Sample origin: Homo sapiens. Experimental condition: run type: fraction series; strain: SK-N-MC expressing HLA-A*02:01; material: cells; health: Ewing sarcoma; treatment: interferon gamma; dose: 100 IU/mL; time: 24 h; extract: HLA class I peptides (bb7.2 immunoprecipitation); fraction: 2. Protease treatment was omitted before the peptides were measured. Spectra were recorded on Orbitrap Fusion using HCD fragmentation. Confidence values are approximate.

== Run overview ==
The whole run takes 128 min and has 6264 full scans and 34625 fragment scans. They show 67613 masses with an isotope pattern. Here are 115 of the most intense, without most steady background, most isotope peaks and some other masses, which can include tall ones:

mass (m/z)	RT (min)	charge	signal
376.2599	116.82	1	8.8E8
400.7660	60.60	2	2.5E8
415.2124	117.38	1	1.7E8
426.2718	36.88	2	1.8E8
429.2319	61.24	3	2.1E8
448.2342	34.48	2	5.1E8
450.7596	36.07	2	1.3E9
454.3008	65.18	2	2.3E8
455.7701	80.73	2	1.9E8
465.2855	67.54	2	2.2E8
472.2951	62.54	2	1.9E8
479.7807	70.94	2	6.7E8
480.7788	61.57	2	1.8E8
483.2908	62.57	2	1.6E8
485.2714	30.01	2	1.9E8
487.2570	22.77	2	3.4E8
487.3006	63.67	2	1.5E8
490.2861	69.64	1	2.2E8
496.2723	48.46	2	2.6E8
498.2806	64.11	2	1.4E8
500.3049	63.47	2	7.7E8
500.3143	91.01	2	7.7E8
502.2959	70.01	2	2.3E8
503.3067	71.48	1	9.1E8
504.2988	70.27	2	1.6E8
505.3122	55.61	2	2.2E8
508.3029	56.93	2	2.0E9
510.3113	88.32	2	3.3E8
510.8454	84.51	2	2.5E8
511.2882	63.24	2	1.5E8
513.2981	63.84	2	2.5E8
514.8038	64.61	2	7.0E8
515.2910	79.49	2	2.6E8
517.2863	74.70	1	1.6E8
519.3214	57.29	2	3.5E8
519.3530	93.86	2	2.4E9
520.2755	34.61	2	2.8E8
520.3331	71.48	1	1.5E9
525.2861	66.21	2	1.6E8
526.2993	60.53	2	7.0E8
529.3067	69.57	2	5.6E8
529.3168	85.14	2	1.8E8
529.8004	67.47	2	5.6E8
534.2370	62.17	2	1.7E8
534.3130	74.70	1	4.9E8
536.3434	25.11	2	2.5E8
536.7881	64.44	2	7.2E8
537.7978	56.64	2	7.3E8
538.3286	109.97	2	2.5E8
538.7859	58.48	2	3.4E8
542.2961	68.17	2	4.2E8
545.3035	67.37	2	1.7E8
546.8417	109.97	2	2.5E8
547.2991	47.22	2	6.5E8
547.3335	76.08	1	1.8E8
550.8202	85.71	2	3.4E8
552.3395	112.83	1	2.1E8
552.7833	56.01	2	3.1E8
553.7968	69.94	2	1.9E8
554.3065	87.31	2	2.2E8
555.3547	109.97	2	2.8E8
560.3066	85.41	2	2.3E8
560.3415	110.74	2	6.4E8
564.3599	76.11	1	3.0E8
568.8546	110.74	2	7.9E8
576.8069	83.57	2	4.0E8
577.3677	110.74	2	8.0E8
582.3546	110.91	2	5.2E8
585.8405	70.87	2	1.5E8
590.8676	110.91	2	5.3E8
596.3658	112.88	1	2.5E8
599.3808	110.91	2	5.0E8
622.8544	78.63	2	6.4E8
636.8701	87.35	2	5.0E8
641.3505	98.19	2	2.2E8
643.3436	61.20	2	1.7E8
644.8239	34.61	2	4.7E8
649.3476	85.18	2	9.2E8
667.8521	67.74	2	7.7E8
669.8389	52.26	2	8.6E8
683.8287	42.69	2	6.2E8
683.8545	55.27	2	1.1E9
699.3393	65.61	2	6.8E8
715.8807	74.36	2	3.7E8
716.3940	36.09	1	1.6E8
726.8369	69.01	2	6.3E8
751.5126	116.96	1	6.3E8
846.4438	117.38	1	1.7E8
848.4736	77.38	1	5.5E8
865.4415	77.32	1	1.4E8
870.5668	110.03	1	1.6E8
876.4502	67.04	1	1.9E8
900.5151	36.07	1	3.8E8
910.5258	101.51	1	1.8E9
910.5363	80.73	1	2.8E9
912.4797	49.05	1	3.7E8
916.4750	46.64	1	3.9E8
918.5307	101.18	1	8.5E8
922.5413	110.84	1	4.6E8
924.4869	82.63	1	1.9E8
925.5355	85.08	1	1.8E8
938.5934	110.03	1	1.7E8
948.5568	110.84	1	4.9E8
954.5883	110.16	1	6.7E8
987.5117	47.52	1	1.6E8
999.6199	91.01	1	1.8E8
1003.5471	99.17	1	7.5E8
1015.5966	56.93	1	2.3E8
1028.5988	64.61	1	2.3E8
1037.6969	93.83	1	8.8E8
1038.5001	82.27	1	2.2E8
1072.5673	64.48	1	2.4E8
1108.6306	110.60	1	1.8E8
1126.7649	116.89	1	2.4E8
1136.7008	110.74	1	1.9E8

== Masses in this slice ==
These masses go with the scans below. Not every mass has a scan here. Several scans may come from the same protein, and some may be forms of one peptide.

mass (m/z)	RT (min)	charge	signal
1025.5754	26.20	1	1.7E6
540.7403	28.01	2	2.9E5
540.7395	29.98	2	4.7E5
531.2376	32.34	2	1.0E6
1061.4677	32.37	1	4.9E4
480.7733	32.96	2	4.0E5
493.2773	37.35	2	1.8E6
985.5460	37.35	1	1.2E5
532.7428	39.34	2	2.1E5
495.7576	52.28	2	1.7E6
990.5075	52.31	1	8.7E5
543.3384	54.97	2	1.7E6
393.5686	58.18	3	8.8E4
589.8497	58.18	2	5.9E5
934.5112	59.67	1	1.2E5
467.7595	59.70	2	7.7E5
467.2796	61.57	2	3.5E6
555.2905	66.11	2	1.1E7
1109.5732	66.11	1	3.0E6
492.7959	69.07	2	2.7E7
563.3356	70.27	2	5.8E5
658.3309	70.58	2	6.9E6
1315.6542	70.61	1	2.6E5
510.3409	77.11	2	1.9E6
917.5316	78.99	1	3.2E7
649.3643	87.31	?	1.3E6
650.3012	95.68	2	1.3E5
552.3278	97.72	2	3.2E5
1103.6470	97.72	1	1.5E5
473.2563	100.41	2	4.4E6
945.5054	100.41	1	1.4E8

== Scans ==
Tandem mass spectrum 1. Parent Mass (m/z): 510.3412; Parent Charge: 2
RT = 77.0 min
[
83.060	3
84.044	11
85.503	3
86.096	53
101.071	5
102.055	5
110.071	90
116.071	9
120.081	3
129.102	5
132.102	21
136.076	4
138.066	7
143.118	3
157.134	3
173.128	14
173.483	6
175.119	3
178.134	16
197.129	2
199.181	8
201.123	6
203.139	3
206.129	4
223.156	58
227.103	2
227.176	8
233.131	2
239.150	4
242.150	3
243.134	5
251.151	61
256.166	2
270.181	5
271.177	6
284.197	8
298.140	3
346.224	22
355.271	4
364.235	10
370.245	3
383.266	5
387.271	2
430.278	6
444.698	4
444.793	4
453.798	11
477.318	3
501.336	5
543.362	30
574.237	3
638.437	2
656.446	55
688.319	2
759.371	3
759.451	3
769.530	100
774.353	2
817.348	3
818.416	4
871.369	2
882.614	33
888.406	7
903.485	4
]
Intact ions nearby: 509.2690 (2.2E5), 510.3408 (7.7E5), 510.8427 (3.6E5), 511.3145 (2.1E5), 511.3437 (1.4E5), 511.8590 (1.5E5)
Labelled peaks:
132.102	y1 +I
387.271	y3 +VR
543.362	y5 +GV
656.446	y6 +L
769.530	y7 +L
882.614	y8 +L
251.151	b2 +HL
364.235	b3 +L
477.318	b4 +L
444.793	b8²⁺
271.177	y2-NH3
370.245	y3-NH3
346.224	b3-H2O
223.156	a2
501.336	precursor-H2O²⁺
199.181	LL-CO internal
227.176	LL internal
256.166	GVV internal
270.181	LGV internal
284.197	LLG internal
383.266	LLGV internal
86.096	imm. L/I
110.071	imm. H
Leading candidate: HLLLGVVRI
Reliability: 99%
Protein: Double-strand-break repair protein rad21 homolog (RAD21, O60216) (or a close relative)

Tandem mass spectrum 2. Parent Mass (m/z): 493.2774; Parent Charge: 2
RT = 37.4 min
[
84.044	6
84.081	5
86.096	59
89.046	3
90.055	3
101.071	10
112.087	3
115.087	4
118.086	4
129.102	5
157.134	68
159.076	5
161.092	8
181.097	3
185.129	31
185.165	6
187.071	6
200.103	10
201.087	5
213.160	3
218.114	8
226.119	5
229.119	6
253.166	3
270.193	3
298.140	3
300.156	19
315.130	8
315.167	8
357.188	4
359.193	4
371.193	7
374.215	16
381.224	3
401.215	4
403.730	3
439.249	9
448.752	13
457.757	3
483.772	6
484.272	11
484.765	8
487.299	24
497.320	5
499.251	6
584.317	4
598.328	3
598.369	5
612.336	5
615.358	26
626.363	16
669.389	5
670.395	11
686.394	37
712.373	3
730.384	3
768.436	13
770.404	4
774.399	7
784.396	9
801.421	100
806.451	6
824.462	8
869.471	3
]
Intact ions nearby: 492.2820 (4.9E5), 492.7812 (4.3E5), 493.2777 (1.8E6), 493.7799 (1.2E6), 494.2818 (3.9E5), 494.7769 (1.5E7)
Labelled peaks:
90.055	y1 +A
218.114	y2 +Q
374.215	y3 +R
487.299	y4 +L
615.358	y5 +Q
686.394	y6 +A
801.421	y7 +D
401.215	y7²⁺
457.757	y8²⁺ +L
185.129	b2 +AL
300.156	b3 +D
371.193	b4 +A
499.251	b5 +Q
612.336	b6 +L
768.436	b7 +R
448.752	b8²⁺ +Q
200.103	y2-H2O
201.087	y2-NH3
357.188	y3-NH3
598.328	y5-NH3
784.396	y7-NH3
157.134	a2
484.272	precursor-H2O²⁺
484.765	precursor-NH3²⁺
159.076	DA-CO internal
187.071	DA internal
229.119	LD internal
315.130	DAQ internal
84.044	imm. Q-NH3
86.096	imm. L/I
101.071	imm. Q
112.087	imm. R-NH3
Leading candidate: ALDAQLRQA
Reliability: 99%
Protein: Solute carrier family 38 member 10 (SLC38A10, Q9HBR0)
Apparently also in the isolation window: RIINEPTAA (2+, m/z 492.78): y2 161.092, b2 270.193, y4 359.193, b4 497.320, b5 626.363, b7 824.462

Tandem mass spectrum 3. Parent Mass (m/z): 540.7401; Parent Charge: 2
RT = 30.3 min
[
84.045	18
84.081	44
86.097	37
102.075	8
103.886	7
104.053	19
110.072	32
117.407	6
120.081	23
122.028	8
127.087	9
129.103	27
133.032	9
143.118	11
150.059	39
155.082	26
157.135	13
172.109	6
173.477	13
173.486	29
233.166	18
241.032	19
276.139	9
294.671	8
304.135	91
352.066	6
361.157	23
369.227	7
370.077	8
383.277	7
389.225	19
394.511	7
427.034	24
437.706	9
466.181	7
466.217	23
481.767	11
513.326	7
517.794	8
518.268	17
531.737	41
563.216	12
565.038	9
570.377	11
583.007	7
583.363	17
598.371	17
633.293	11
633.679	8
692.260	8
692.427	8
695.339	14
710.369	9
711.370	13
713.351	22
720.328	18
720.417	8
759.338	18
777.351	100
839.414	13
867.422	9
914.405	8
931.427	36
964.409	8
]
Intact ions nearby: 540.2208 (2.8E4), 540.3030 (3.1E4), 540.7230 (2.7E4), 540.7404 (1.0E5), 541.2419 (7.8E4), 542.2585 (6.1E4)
Labelled peaks:
150.059	y1 +M
304.135	y3 +PG
361.157	y4 +G
563.216	y6 +DS
692.260	y7 +E
276.139	b2 +KM[+15.9949]
389.225	b3 +I
518.268	b4 +E
633.293	b5 +D
720.328	b6 +S
777.351	b7 +G
437.706	b8²⁺ +P
931.427	b9 +G
466.217	b9²⁺
713.351	b7-CH4SO
759.338	b7-H2O
867.422	b9-CH4SO
914.405	b9-NH3
531.737	precursor-H2O²⁺
127.087	GP-CO internal
155.082	GP internal
84.045	imm. E-H2O
84.081	imm. K-NH3
86.097	imm. L/I
104.053	imm. M
Leading candidate: KM[+15.9949]IEDSGPGM
Reliability: 99%
Protein: Vacuolar protein sorting-associated protein 45 (VPS45, Q9NRW7)

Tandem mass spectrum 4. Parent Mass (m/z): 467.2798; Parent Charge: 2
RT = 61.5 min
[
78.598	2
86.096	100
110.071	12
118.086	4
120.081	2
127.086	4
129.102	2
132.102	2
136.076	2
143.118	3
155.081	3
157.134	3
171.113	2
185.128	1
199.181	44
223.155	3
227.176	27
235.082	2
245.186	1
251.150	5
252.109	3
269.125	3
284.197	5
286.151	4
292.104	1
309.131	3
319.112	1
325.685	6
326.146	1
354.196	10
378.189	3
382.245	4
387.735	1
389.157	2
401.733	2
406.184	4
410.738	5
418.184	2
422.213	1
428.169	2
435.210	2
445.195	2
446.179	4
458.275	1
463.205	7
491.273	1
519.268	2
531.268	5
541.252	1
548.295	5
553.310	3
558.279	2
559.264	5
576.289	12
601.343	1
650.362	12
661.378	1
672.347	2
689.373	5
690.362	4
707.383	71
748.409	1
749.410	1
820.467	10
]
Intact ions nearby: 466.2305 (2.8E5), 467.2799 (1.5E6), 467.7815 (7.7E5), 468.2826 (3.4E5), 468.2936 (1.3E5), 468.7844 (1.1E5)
Labelled peaks:
132.102	y1 +L
245.186	y2 +L
382.245	y3 +H
553.310	y5 +GN
650.362	y6 +P
325.685	y6²⁺
707.383	y7 +G
354.196	y7²⁺
820.467	y8 +L
410.738	y8²⁺
227.176	b2 +IL
284.197	b3 +G
689.373	b7
401.733	b8²⁺ +L
690.362	y7-NH3
672.347	b7-NH3
199.181	a2
661.378	a7
458.275	precursor-H2O²⁺
127.086	GP-CO internal
143.118	LG-CO internal
155.081	GP internal
171.113	LG internal
223.155	HL-CO internal
251.150	HL internal
252.109	NH internal
269.125	PGN internal
309.131	GNH internal
326.146	GPGN internal
406.184	PGNH internal
422.213	GNHL internal
519.268	PGNHL internal
86.096	imm. L/I
110.071	imm. H
Leading candidate: ILGPGNHLL
Reliability: 99%
Protein: Chromodomain-helicase-DNA-binding protein 8 (CHD8, Q9HCK8)

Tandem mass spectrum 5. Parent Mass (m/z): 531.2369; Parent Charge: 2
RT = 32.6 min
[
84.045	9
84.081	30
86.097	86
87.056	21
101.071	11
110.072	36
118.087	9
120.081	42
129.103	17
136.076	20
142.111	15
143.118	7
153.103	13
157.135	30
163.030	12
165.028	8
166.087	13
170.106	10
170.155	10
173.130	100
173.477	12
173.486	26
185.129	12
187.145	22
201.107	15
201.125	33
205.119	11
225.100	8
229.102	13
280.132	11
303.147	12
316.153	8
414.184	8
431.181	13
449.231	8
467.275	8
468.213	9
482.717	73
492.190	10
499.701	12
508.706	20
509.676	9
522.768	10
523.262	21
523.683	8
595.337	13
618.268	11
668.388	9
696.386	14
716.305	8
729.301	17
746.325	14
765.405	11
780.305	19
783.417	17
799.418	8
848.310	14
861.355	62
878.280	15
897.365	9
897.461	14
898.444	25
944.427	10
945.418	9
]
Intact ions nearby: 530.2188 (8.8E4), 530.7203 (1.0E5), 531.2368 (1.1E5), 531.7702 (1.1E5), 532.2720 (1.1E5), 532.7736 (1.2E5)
Labelled peaks:
166.087	y1 +F
303.147	y2 +H
618.268	y5 +NNS
746.325	y6 +Q
861.355	y7 +D
431.181	y7²⁺
201.125	b2 +SL
316.153	b3 +D
729.301	y6-NH3
173.130	a2
84.045	imm. Q-NH3
86.097	imm. L/I
87.056	imm. N
101.071	imm. Q
110.072	imm. H
120.081	imm. F
Leading candidate: SLDQNNSHF
Reliability: 99%
Protein: Centrosome-associated protein ALMS1 (ALMS1, Q8TCU4)

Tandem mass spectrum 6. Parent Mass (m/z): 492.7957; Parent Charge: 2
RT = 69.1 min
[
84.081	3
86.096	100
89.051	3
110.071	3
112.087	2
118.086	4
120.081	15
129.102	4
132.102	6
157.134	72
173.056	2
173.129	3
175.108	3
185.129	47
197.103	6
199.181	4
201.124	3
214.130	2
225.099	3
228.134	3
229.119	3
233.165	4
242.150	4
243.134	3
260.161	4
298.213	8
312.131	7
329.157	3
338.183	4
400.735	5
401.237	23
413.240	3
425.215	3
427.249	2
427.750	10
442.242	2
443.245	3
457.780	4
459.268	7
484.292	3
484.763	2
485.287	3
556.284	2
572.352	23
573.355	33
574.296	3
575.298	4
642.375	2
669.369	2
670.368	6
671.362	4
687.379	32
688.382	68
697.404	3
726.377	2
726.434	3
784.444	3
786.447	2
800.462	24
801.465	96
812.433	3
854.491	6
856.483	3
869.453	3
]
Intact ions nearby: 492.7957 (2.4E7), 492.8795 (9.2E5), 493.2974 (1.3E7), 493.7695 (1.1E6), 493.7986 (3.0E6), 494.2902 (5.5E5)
Labelled peaks:
132.102	y1 +L
260.161	y2 +Q
572.352	y5 +GRV
687.379	y6 +D
800.462	y7 +L
400.735	y7²⁺
185.129	b2 +AL
298.213	b3 +L
413.240	b4 +D
427.249	b8²⁺
242.150	y2-H2O
243.134	y2-NH3
669.369	y6-H2O
157.134	a2
173.056	DG internal
201.124	LD-CO internal
214.130	GR internal
228.134	VQ internal
229.119	LD internal
329.157	DGR internal
442.242	LDGR internal
86.096	imm. L/I
112.087	imm. R-NH3
Leading candidate: ALLDGRVQL
Reliability: 70%
Other contenders: ALLDGRLQV [15%]; AILDINRLG [10%]
Different peptides fit this precursor.
Protein: Agrin (AGRN, O00468), if the peptide is right

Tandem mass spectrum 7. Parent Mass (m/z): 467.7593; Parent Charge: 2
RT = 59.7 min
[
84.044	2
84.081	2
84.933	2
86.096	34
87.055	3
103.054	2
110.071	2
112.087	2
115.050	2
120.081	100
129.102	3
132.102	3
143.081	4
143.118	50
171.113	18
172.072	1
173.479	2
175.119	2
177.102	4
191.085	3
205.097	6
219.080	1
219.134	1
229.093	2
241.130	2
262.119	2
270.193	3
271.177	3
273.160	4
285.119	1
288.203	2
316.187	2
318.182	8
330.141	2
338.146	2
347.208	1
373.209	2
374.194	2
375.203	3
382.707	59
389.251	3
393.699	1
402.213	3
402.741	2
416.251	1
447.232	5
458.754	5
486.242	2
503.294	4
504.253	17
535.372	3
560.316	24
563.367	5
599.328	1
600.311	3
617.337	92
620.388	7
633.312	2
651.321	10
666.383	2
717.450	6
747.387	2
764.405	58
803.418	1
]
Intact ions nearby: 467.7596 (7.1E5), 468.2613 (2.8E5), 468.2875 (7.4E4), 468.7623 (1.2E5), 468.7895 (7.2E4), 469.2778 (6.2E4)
Labelled peaks:
132.102	y1 +I
288.203	y2 +R
389.251	y3 +T
503.294	y4 +N
560.316	y5 +G
617.337	y6 +G
764.405	y7 +F
382.707	y7²⁺
171.113	b2 +GL
318.182	b3 +F
375.203	b4 +G
803.418	b8
402.213	b8²⁺
270.193	y2-H2O
271.177	y2-NH3
599.328	y6-H2O
600.311	y6-NH3
374.194	y7-NH3²⁺
393.699	b8-NH3²⁺
143.118	a2
347.208	a4
458.754	precursor-H2O²⁺
115.050	GG internal
172.072	GN internal
177.102	FG-CO internal
205.097	FG internal
229.093	GGN internal
262.119	FGG internal
330.141	GGNT internal
86.096	imm. L/I
87.055	imm. N
112.087	imm. R-NH3
120.081	imm. F
Leading candidate: GLFGGNTRI
Reliability: 99%
Protein: Beta-soluble NSF attachment protein (NAPB, Q9H115)

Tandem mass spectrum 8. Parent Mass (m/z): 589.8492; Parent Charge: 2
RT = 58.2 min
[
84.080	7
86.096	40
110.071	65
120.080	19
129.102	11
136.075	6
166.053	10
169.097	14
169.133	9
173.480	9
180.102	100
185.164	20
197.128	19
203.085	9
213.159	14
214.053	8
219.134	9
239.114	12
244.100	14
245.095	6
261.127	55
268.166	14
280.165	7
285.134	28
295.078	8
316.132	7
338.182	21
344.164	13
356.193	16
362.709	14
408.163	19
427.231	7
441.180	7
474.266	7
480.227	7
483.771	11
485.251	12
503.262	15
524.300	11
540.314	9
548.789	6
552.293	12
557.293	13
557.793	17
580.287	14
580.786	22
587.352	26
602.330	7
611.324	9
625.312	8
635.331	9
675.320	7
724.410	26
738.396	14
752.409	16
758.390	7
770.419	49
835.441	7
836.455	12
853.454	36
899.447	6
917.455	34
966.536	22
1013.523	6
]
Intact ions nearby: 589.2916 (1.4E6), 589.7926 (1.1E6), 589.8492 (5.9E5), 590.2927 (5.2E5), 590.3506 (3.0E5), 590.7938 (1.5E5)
Labelled peaks:
587.352	y5
724.410	y6 +H
362.709	y6²⁺
853.454	y7 +E
427.231	y7²⁺
966.536	y8 +L
483.771	y8²⁺
540.314	y9²⁺ +L
213.159	b2 +VL
524.300	b9²⁺
835.441	y7-H2O
185.164	a2
86.096	imm. L/I
110.071	imm. H
Leading candidate: VLLEHGLERL
Reliability: 98%
Protein: DNA ligase 1 (LIG1, P18858)

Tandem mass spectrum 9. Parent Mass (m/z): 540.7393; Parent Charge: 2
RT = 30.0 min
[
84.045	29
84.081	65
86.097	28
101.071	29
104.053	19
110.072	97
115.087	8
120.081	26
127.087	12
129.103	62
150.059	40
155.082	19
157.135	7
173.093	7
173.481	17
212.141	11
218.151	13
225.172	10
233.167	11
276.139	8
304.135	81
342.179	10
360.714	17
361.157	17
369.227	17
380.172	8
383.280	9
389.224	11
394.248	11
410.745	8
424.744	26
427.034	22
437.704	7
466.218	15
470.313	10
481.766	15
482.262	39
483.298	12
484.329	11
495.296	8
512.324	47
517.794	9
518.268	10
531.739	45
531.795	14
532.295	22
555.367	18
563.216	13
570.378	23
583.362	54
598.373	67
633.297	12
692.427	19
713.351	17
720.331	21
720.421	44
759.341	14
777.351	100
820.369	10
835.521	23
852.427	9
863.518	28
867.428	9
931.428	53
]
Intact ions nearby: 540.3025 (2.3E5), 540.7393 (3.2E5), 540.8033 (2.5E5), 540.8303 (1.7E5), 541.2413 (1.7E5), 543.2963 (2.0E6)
Same precursor as scan 3 and at about the same time. Recurring here: that scan's b7, b8²⁺, b9, b9²⁺, y1, y3, y4 and y6.
Labelled peaks:
150.059	y1 +M
304.135	y3 +PG
361.157	y4 +G
563.216	y6 +DS
276.139	b2 +KM[+15.9949]
389.224	b3 +I
518.268	b4 +E
633.297	b5 +D
720.331	b6 +S
777.351	b7 +G
437.704	b8²⁺ +P
931.428	b9 +G
466.218	b9²⁺
212.141	b2-CH4SO
713.351	b7-CH4SO
759.341	b7-H2O
380.172	b7-H2O²⁺
867.428	b9-CH4SO
531.739	precursor-H2O²⁺
84.045	imm. E-H2O
84.081	imm. K-NH3
86.097	imm. L/I
104.053	imm. M
Leading candidate: KM[+15.9949]IEDSGPGM
Reliability: 99%
Protein: Vacuolar protein sorting-associated protein 45 (VPS45, Q9NRW7)
Apparently also in the isolation window: RILEAHQNV (2+, m/z 540.30): b3 383.280, b4 512.324, b5 583.362, b6 720.421

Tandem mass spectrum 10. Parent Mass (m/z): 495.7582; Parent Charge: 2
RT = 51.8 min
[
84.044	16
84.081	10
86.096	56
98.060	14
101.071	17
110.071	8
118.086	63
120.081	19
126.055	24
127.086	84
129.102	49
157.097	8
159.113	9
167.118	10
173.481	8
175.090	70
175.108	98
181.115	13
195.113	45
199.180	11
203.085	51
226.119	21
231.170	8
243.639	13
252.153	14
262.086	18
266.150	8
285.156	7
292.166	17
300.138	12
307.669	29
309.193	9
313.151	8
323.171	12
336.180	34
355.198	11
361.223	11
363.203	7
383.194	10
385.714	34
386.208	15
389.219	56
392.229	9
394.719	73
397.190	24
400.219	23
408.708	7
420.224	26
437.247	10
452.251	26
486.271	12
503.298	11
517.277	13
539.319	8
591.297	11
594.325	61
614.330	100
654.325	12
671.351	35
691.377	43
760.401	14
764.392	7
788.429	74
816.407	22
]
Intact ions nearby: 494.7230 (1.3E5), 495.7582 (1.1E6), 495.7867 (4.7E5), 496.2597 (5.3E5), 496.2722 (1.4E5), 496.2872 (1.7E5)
Labelled peaks:
118.086	y1 +V
175.108	y2 +G
400.219	y4 +PQ
594.325	y6 +PP
691.377	y7 +P
788.429	y8 +P
203.085	b2 +AM
300.138	b3 +P
397.190	b4 +P
591.297	b6 +PP
816.407	b8 +PQ
157.097	y2-H2O
285.156	y3-H2O
383.194	y4-NH3
175.090	a2
292.166	PPP internal
323.171	PPQ internal
389.219	PPPP internal
420.224	PPPQ internal
486.271	PPPPP internal
517.277	PPPPQ internal
614.330	PPPPPQ internal
84.044	imm. Q-NH3
101.071	imm. Q
Leading candidate: AMPPPPPQGV
Reliability: 99%
Protein: Double-strand-break repair protein rad21 homolog (RAD21, O60216)

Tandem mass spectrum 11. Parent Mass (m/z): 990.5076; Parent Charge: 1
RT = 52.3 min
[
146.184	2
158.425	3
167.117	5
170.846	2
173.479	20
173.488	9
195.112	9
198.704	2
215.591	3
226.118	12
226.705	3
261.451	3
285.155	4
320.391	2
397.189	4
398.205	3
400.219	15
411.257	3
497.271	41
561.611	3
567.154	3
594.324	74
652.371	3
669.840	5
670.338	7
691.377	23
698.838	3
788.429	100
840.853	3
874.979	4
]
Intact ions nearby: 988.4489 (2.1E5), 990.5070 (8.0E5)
Same neutral mass as scan 10, at another charge. Recurring here: scan 10's b4, y4, y6, y7 and y8.
Labelled peaks:
400.219	y4
497.271	y5 +P
594.324	y6 +P
691.377	y7 +P
788.429	y8 +P
397.189	b4
285.155	y3-H2O
670.338	b7-H2O
167.117	PP-CO internal
195.112	PP internal
226.118	PQ internal
Leading candidate: AMPPPPPQGV
Reliability: 99%
Protein: Double-strand-break repair protein rad21 homolog (RAD21, O60216)

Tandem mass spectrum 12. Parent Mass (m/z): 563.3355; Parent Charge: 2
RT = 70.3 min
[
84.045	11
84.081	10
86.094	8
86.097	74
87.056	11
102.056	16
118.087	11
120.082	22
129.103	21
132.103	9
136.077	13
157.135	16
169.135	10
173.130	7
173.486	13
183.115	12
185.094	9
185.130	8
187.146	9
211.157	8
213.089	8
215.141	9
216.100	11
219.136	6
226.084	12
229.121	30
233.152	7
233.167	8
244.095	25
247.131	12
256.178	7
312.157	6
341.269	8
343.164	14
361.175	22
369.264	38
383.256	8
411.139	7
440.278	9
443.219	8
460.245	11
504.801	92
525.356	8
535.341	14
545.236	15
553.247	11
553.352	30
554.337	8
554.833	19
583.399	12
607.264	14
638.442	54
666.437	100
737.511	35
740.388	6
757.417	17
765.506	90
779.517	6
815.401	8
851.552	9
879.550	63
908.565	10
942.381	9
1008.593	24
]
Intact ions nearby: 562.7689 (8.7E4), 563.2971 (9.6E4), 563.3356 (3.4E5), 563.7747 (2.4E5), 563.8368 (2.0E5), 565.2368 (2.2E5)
Labelled peaks:
118.087	y1 +V
247.131	y2 +E
361.175	y3 +N
460.245	y4 +V
757.417	y7 +PSI
256.178	b2 +RV
369.264	b3 +L
553.352	b5 +PS
666.437	b6 +I
765.506	b7 +V
383.256	b7²⁺
879.550	b8 +N
440.278	b8²⁺
1008.593	b9 +E
504.801	b9²⁺
229.121	y2-H2O
343.164	y3-H2O
443.219	y4-NH3
740.388	y7-NH3
535.341	b5-H2O
341.269	a3
525.356	a5
638.442	a6
737.511	a7
851.552	a8
554.337	precursor-H2O²⁺
185.094	PS internal
216.100	NE-CO internal
226.084	NE-H2O internal
244.095	NE internal
84.045	imm. E-H2O
86.097	imm. L/I
87.056	imm. N
102.056	imm. E
Leading candidate: RVLPSIVNEV
Reliability: 99%
Protein: Prohibitin-2 (PHB2, Q99623)

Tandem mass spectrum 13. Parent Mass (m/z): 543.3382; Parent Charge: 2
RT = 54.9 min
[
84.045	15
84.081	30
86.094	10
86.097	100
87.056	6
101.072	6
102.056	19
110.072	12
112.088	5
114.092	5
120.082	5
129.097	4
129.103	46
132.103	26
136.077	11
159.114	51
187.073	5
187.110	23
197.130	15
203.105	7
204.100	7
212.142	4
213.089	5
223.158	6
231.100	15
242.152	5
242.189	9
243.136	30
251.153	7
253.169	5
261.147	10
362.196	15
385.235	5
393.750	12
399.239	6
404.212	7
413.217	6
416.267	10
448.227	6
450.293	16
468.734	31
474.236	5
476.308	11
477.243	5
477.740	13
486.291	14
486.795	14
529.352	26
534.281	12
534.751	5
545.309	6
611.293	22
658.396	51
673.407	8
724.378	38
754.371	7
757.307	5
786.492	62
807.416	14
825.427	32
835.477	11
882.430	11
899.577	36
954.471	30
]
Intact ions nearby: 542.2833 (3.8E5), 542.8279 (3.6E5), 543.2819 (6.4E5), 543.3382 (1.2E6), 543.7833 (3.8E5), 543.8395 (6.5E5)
Labelled peaks:
132.103	y1 +L
416.267	y3 +RQ
529.352	y4 +L
658.396	y5 +E
786.492	y6 +K
393.750	y6²⁺
899.577	y7 +I
450.293	y7²⁺
187.110	b2 +SV
114.092	y1-H2O
242.152	y2-H2O
243.136	y2-NH3
399.239	y3-NH3
385.235	y6-NH3²⁺
159.114	a2
242.189	IK internal
84.045	imm. E-H2O
84.081	imm. K-NH3
86.097	imm. L/I
101.072	imm. Q
102.056	imm. E
112.088	imm. R-NH3
Leading candidate: SVIKELRQL
Reliability: 99%
Protein: Intraflagellar transport protein 81 homolog (IFT81, Q8WYA0)
Apparently also in the isolation window: KM[+15.9949]TAYITEL (2+, m/z 543.28): y2 261.147, y3 362.196, b4 448.227, b5 611.293, b6 724.378, b7 825.427, b8 954.471

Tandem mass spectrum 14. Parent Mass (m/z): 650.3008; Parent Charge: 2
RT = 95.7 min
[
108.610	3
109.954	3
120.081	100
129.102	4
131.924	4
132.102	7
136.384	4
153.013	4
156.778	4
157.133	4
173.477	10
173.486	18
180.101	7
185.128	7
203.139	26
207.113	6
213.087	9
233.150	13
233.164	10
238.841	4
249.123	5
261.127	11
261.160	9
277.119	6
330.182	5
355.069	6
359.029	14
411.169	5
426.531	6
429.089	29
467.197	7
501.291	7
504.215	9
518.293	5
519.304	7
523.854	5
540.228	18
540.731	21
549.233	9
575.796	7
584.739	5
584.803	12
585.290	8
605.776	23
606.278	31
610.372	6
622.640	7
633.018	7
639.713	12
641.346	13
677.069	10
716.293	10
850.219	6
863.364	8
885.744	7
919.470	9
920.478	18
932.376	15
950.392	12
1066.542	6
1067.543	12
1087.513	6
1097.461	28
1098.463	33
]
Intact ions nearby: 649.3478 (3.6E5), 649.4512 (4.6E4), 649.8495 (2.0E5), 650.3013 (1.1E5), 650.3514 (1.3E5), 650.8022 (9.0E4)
Labelled peaks:
203.139	y2 +LA
261.127	b2 +IM[+15.9949]
504.215	b4 +QD
716.293	b6 +PD
863.364	b7 +F
950.392	b8 +S
1097.461	b9 +F
185.128	y2-H2O
932.376	b8-H2O
120.081	imm. F
1098.463	b9 iso1
Leading candidate: IM[+15.9949]QDPDFSFLA
Reliability: 99%
Protein: Chromodomain-helicase-DNA-binding protein 8 (CHD8, Q9HCK8)

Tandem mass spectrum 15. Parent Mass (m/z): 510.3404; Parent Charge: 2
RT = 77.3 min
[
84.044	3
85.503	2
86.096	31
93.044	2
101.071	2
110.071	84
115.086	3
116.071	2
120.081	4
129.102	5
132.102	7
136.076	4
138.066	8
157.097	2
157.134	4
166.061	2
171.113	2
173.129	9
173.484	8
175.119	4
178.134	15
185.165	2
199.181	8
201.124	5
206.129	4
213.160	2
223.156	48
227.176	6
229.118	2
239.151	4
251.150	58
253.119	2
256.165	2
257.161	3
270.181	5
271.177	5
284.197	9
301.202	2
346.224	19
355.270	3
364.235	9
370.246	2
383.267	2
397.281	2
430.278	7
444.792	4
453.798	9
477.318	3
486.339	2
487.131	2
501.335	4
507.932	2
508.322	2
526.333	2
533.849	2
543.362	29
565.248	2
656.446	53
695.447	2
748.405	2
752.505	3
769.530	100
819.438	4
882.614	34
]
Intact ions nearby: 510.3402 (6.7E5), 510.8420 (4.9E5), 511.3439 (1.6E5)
Same precursor as scan 1 and at about the same time. The peaks in common include that scan's b3, b4, b8²⁺, y1, y5, y6, y7 and y8.
Labelled peaks:
132.102	y1 +I
486.339	y4 +VVR
543.362	y5 +G
656.446	y6 +L
769.530	y7 +L
882.614	y8 +L
251.150	b2 +HL
364.235	b3 +L
477.318	b4 +L
444.792	b8²⁺
271.177	y2-NH3
370.246	y3-NH3
526.333	y5-NH3
752.505	y7-NH3
346.224	b3-H2O
223.156	a2
501.335	precursor-H2O²⁺
129.102	GV-CO internal
157.097	GV internal
171.113	LG internal
199.181	LL-CO internal
227.176	LL internal
256.165	GVV internal
270.181	LGV internal
284.197	LLG internal
383.267	LLGV internal
397.281	LLLG internal
86.096	imm. L/I
110.071	imm. H
Leading candidate: HLLLGVVRI
Reliability: 99%
Protein: Double-strand-break repair protein rad21 homolog (RAD21, O60216) (or a close relative)

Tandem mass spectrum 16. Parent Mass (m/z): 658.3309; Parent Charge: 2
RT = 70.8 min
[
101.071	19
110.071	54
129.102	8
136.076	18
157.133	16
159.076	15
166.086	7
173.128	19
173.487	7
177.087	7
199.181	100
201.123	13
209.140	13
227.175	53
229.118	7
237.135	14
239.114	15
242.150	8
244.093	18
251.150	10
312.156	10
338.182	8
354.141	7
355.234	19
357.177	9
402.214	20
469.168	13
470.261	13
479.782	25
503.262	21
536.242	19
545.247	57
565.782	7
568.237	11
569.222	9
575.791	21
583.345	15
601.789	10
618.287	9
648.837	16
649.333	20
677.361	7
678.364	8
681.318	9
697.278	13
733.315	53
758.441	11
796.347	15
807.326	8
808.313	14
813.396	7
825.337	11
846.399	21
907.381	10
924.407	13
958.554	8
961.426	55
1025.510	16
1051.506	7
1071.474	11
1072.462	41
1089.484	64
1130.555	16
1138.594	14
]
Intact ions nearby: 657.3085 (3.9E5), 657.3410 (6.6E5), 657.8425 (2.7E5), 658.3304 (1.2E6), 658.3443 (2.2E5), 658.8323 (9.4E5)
Labelled peaks:
166.086	y1 +F
402.214	y3 +HV
503.262	y4 +T
618.287	y5 +D
733.315	y6 +D
846.399	y7 +I
961.426	y8 +D
1089.484	y9 +Q
545.247	y9²⁺
601.789	y10²⁺ +I
227.175	b2 +II
355.234	b3 +Q
470.261	b4 +D
583.345	b5 +I
813.396	b7 +DD
1051.506	b9 +TH
575.791	b10²⁺ +V
1071.474	y9-H2O
1072.462	y9-NH3
536.242	y9-H2O²⁺
199.181	a2
201.123	DI-CO internal
209.140	HV-CO internal
229.118	DI internal
237.135	HV internal
239.114	TH internal
242.150	IQ internal
244.093	QD internal
338.182	THV internal
354.141	DTH internal
357.177	IQD internal
469.168	DDTH internal
101.071	imm. Q
110.071	imm. H
Leading candidate: IIQDIDDTHVF
Reliability: 99%
Protein: General transcription factor IIH subunit 5 (GTF2H5, Q6ZYL4)

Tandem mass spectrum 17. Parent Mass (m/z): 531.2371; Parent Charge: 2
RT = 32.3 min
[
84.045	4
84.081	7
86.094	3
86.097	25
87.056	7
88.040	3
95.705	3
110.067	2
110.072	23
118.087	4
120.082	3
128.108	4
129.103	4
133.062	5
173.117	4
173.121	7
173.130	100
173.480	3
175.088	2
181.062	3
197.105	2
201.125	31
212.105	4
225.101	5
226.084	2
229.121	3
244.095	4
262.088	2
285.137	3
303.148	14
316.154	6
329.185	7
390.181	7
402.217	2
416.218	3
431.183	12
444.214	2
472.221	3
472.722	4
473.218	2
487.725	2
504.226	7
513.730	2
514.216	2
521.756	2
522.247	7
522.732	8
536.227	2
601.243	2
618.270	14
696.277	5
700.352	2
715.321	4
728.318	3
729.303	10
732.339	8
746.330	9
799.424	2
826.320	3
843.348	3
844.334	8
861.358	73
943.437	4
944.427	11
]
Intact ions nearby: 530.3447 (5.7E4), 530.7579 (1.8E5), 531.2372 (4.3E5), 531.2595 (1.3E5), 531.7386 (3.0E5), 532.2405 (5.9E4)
The same precursor as scan 5 and at about the same time. The peaks in common include scan 5's b2, b3, y2, y5, y6, y7 and y7²⁺.
Labelled peaks:
303.148	y2 +HF
390.181	y3 +S
504.226	y4 +N
618.270	y5 +N
746.330	y6 +Q
861.358	y7 +D
431.183	y7²⁺
487.725	y8²⁺ +L
201.125	b2 +SL
316.154	b3 +D
444.214	b4 +Q
285.137	y2-H2O
601.243	y5-NH3
728.318	y6-H2O
729.303	y6-NH3
843.348	y7-H2O
844.334	y7-NH3
173.130	a2
416.218	a4
522.732	precursor-NH3²⁺
197.105	SH-CO internal
225.101	SH internal
229.121	LD internal
244.095	DQ internal
84.045	imm. Q-NH3
86.097	imm. L/I
87.056	imm. N
88.040	imm. D
110.072	imm. H
120.082	imm. F
Leading candidate: SLDQNNSHF
Reliability: 99%
Protein: Centrosome-associated protein ALMS1 (ALMS1, Q8TCU4)

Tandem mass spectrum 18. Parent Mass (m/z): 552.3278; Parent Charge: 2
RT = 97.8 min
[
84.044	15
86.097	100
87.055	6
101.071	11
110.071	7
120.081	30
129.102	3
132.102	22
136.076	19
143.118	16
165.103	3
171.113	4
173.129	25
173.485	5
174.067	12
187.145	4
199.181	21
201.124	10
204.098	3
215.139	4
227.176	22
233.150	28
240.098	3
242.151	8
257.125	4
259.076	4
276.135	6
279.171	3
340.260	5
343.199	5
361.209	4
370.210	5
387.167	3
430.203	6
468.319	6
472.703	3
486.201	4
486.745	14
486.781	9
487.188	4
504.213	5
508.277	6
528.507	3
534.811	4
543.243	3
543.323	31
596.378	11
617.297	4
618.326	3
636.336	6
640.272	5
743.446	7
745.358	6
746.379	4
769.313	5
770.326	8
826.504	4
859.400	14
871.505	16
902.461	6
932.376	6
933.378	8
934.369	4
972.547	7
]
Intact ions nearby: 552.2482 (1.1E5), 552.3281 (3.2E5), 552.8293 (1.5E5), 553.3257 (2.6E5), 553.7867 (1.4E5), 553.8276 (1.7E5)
Labelled peaks:
132.102	y1 +L
233.150	y2 +T
361.209	y3 +Q
508.277	y4 +F
636.336	y5 +Q
227.176	b2 +LL
340.260	b3 +L
468.319	b4 +Q
596.378	b5 +Q
743.446	b6 +F
871.505	b7 +Q
972.547	b8 +T
215.139	y2-H2O
343.199	y3-H2O
618.326	y5-H2O
746.379	y6-H2O
199.181	a2
543.323	precursor-H2O²⁺
242.151	LQ internal
257.125	QQ internal
276.135	QF internal
370.210	LQQ internal
84.044	imm. Q-NH3
86.097	imm. L/I
101.071	imm. Q
120.081	imm. F
Leading candidate: LLLQQFQTL
Reliability: 99%
Protein: GRB10-interacting GYF protein 2 (GIGYF2, Q6Y7W6)

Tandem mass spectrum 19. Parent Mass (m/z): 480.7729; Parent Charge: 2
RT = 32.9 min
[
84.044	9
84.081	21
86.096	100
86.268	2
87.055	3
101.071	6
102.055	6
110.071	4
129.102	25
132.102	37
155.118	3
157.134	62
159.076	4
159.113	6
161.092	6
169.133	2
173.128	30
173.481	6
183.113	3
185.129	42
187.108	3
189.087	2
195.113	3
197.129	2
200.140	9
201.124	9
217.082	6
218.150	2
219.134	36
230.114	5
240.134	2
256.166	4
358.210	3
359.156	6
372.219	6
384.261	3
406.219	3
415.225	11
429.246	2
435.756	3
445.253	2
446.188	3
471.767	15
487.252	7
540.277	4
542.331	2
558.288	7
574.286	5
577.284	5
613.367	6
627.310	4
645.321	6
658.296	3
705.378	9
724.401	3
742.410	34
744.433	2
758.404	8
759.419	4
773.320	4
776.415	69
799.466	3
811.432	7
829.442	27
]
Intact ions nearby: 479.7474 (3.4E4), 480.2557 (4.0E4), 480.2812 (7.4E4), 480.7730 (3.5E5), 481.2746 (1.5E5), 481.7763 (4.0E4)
Labelled peaks:
132.102	y1 +I
219.134	y2 +S
577.284	y6
705.378	y7 +K
776.415	y8 +A
445.253	y9²⁺ +L
185.129	b2 +AL
256.166	b3 +A
384.261	b4 +K
542.331	b6 +TG
613.367	b7 +A
742.410	b8 +E
829.442	b9 +S
415.225	b9²⁺
201.124	y2-H2O
758.404	y8-H2O
724.401	b8-H2O
811.432	b9-H2O
406.219	b9-H2O²⁺
157.134	a2
471.767	precursor-H2O²⁺
159.076	TG internal
189.087	ES-CO internal
200.140	AK internal
217.082	ES internal
230.114	TGA internal
358.210	AKTG internal
359.156	TGAE internal
84.044	imm. E-H2O
84.081	imm. K-NH3
86.096	imm. L/I
102.055	imm. E
Leading candidate: ALAKTGAESI
Reliability: 99%
Protein: Double-strand-break repair protein rad21 homolog (RAD21, O60216)

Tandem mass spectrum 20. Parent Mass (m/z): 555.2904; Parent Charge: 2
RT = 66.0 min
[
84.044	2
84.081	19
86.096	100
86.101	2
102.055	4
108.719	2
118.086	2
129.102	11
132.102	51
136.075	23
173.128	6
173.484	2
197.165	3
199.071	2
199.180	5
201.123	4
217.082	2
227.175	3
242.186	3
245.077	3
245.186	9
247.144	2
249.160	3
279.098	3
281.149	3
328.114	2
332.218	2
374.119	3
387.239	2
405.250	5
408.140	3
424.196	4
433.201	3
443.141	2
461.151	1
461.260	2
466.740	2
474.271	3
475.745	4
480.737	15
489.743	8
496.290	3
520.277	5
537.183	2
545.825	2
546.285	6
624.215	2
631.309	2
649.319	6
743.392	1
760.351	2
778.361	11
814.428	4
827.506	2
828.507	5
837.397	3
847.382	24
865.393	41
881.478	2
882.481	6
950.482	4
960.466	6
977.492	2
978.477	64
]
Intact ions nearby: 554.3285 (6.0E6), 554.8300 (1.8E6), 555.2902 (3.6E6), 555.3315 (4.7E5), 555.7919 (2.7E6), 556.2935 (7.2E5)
Labelled peaks:
132.102	y1 +L
245.186	y2 +L
332.218	y3 +S
461.260	y4 +E
242.186	b2 +KL
405.250	b3 +Y
520.277	b4 +D
649.319	b5 +E
778.361	b6 +E
865.393	b7 +S
433.201	b7²⁺
978.477	b8 +L
489.743	b8²⁺
227.175	y2-H2O
387.239	b3-H2O
631.309	b5-H2O
760.351	b6-H2O
847.382	b7-H2O
424.196	b7-H2O²⁺
960.466	b8-H2O
480.737	b8-H2O²⁺
837.397	a7
950.482	a8
546.285	precursor-H2O²⁺
173.128	SL-CO internal
199.071	ES-H2O internal
201.123	SL internal
217.082	ES internal
245.077	DE internal
279.098	YD internal
374.119	DEE internal
408.140	YDE internal
461.151	DEES internal
537.183	YDEE internal
84.044	imm. E-H2O
84.081	imm. K-NH3
86.096	imm. L/I
102.055	imm. E
136.075	imm. Y
Leading candidate: KLYDEESLL
Reliability: 99%
Protein: Chromodomain-helicase-DNA-binding protein 8 (CHD8, Q9HCK8)

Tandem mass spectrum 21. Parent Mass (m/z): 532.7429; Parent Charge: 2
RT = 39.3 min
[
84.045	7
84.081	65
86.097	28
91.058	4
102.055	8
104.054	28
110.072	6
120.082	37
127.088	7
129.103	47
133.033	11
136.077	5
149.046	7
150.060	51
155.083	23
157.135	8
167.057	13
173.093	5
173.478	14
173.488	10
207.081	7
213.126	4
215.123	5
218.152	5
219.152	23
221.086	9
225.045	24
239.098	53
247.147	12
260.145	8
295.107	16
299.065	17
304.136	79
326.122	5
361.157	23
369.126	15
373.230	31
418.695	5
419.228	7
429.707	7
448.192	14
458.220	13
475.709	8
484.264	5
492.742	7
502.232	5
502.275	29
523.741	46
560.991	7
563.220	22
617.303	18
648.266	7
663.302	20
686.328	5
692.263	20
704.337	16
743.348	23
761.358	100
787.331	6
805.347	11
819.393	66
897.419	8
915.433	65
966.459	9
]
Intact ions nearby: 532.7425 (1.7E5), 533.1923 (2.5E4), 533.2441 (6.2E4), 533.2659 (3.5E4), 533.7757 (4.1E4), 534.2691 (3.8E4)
Compared with scan 9, the neutral mass is about 15.99 Da lighter. Recurring here: scan 9's y1, y3, y4 and y6. Shifted by that mass: scan 9's b2 to 260.145, b3 to 373.230, b4 to 502.275, b5 to 617.303, b6 to 704.337.
Labelled peaks:
150.060	y1 +M
207.081	y2 +G
304.136	y3 +P
361.157	y4 +G
448.192	y5 +S
563.220	y6 +D
692.263	y7 +E
805.347	y8 +I
260.145	b2 +KM
373.230	b3 +I
502.275	b4 +E
617.303	b5 +D
704.337	b6 +S
761.358	b7 +G
429.707	b8²⁺ +P
915.433	b9 +G
458.220	b9²⁺
787.331	y8-H2O
484.264	b4-H2O
686.328	b6-H2O
743.348	b7-H2O
897.419	b9-H2O
523.741	precursor-H2O²⁺
127.088	GP-CO internal
155.083	GP internal
84.045	imm. E-H2O
84.081	imm. K-NH3
86.097	imm. L/I
102.055	imm. E
104.054	imm. M
Leading candidate: KMIEDSGPGM
Reliability: 99%
Protein: Vacuolar protein sorting-associated protein 45 (VPS45, Q9NRW7)

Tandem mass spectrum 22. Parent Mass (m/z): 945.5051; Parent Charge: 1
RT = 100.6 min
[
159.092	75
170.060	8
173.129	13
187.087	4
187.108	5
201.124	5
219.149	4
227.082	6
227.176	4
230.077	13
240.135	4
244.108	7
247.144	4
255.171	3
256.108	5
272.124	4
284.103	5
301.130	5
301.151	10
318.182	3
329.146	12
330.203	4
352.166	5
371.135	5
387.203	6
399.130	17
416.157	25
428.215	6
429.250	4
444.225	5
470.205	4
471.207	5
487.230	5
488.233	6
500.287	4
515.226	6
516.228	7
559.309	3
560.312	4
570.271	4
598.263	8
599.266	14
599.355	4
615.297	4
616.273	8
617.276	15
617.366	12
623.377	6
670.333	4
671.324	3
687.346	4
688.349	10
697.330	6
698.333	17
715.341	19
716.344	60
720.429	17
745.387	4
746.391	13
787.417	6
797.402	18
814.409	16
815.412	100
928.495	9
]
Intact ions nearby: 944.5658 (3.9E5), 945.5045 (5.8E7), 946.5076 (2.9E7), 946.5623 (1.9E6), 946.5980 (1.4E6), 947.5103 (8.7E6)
Labelled peaks:
559.309	y6
745.387	y7 +W
201.124	b2 +SL
387.203	b3 +W
444.225	b4 +G
616.273	b6 +GD
715.341	b7 +V
814.409	b8 +V
598.263	b6-H2O
697.330	b7-H2O
173.129	a2
687.346	a7
230.077	GGD internal
272.124	GDV internal
301.130	WGG internal
329.146	GGDV internal
416.157	WGGD internal
159.092	imm. W
Leading candidate: SLWGGDVVL
Reliability: 99%
Protein: Intermembrane lipid transfer protein VPS13B (VPS13B, Q7Z7G8)

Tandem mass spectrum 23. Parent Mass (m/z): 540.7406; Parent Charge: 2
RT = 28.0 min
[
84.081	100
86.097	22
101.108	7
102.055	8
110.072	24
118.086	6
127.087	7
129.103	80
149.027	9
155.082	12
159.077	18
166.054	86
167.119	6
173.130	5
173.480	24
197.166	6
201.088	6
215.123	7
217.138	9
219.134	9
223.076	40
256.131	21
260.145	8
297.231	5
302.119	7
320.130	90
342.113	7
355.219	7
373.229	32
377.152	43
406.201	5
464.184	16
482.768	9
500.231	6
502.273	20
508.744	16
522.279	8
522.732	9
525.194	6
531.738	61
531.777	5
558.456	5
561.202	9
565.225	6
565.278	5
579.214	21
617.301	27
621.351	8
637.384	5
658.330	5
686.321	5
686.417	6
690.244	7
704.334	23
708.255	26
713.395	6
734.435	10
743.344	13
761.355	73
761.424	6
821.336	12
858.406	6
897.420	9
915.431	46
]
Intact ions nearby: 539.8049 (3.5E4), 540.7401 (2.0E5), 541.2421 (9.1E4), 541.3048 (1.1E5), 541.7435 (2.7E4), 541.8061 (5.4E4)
Relative to scan 21, this peptide measures about 16.00 Da heavier. Recurring here: scan 21's b2, b3, b4, b5, b6, b7 and b9. Shifted by that mass: scan 21's y1 to 166.054, y2 to 223.076, y3 to 320.130, y4 to 377.152, y5 to 464.184.
Labelled peaks:
166.054	y1 +M[+15.9949]
223.076	y2 +G
320.130	y3 +P
377.152	y4 +G
464.184	y5 +S
579.214	y6 +D
708.255	y7 +E
821.336	y8 +I
260.145	b2 +KM
373.229	b3 +I
502.273	b4 +E
617.301	b5 +D
704.334	b6 +S
761.355	b7 +G
858.406	b8 +P
915.431	b9 +G
159.077	y2-CH4SO
256.131	y3-CH4SO
302.119	y3-H2O
561.202	y6-H2O
690.244	y7-H2O
355.219	b3-H2O
686.321	b6-H2O
743.344	b7-H2O
897.420	b9-H2O
101.108	a1
508.744	precursor-CH4SO²⁺
531.738	precursor-H2O²⁺
127.087	GP-CO internal
155.082	GP internal
84.081	imm. K-NH3
86.097	imm. L/I
102.055	imm. E
Leading candidate: KMIEDSGPGM[+15.9949]
Reliability: 99%
Protein: Vacuolar protein sorting-associated protein 45 (VPS45, Q9NRW7)

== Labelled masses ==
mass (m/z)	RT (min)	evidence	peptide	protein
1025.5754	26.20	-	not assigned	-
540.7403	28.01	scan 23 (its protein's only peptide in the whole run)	KMIEDSGPGM[+15.9949]	VPS45 (rests on one peptide)
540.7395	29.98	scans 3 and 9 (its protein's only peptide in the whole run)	KM[+15.9949]IEDSGPGM	VPS45 (rests on one peptide)
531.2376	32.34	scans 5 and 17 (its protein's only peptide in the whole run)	SLDQNNSHF	ALMS1 (rests on one peptide)
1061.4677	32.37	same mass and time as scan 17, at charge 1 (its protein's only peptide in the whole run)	SLDQNNSHF	ALMS1 (rests on one peptide)
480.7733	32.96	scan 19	ALAKTGAESI	RAD21
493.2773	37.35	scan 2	ALDAQLRQA	SLC38A10
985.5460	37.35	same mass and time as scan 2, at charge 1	ALDAQLRQA	SLC38A10
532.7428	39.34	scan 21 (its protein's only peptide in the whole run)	KMIEDSGPGM	VPS45 (rests on one peptide)
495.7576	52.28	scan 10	AMPPPPPQGV	RAD21
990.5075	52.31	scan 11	AMPPPPPQGV	RAD21
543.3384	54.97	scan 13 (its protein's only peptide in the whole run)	SVIKELRQL	IFT81 (rests on one peptide)
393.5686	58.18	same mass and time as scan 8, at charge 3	VLLEHGLERL	LIG1
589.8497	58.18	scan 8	VLLEHGLERL	LIG1
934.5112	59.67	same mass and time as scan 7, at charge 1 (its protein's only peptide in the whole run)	GLFGGNTRI	NAPB (rests on one peptide)
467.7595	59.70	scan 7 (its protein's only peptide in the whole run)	GLFGGNTRI	NAPB (rests on one peptide)
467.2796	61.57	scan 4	ILGPGNHLL	CHD8
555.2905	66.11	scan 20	KLYDEESLL	CHD8
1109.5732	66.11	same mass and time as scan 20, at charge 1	KLYDEESLL	CHD8
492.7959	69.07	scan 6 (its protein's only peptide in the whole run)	ALLDGRVQL (uncertain)	AGRN, if the peptide is right (rests on one peptide)
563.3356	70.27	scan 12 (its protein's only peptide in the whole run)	RVLPSIVNEV	PHB2 (rests on one peptide)
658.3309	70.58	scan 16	IIQDIDDTHVF	GTF2H5
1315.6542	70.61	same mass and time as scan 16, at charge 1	IIQDIDDTHVF	GTF2H5
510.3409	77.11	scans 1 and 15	HLLLGVVRI	RAD21 (or a close relative)
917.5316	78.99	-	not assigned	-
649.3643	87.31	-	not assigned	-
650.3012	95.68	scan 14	IM[+15.9949]QDPDFSFLA	CHD8
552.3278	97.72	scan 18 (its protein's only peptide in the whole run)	LLLQQFQTL	GIGYF2 (rests on one peptide)
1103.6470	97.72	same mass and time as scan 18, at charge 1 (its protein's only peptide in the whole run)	LLLQQFQTL	GIGYF2 (rests on one peptide)
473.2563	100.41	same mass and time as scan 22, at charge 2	SLWGGDVVL	VPS13B
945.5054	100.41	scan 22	SLWGGDVVL	VPS13B

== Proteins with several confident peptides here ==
- Scans 1, 10, 11, 15 and 19: 3 peptides of Double-strand-break repair protein rad21 homolog (RAD21, O60216). These scans cover residues 58-66, 467-476 and 570-579 of its 631 residues. 1 of the peptides could also come from a close relative.
- Scans 4, 14 and 20: 3 peptides of Chromodomain-helicase-DNA-binding protein 8 (CHD8, Q9HCK8). These scans cover residues 1949-1959, 2113-2121 and 2190-2198 of its 2581 residues.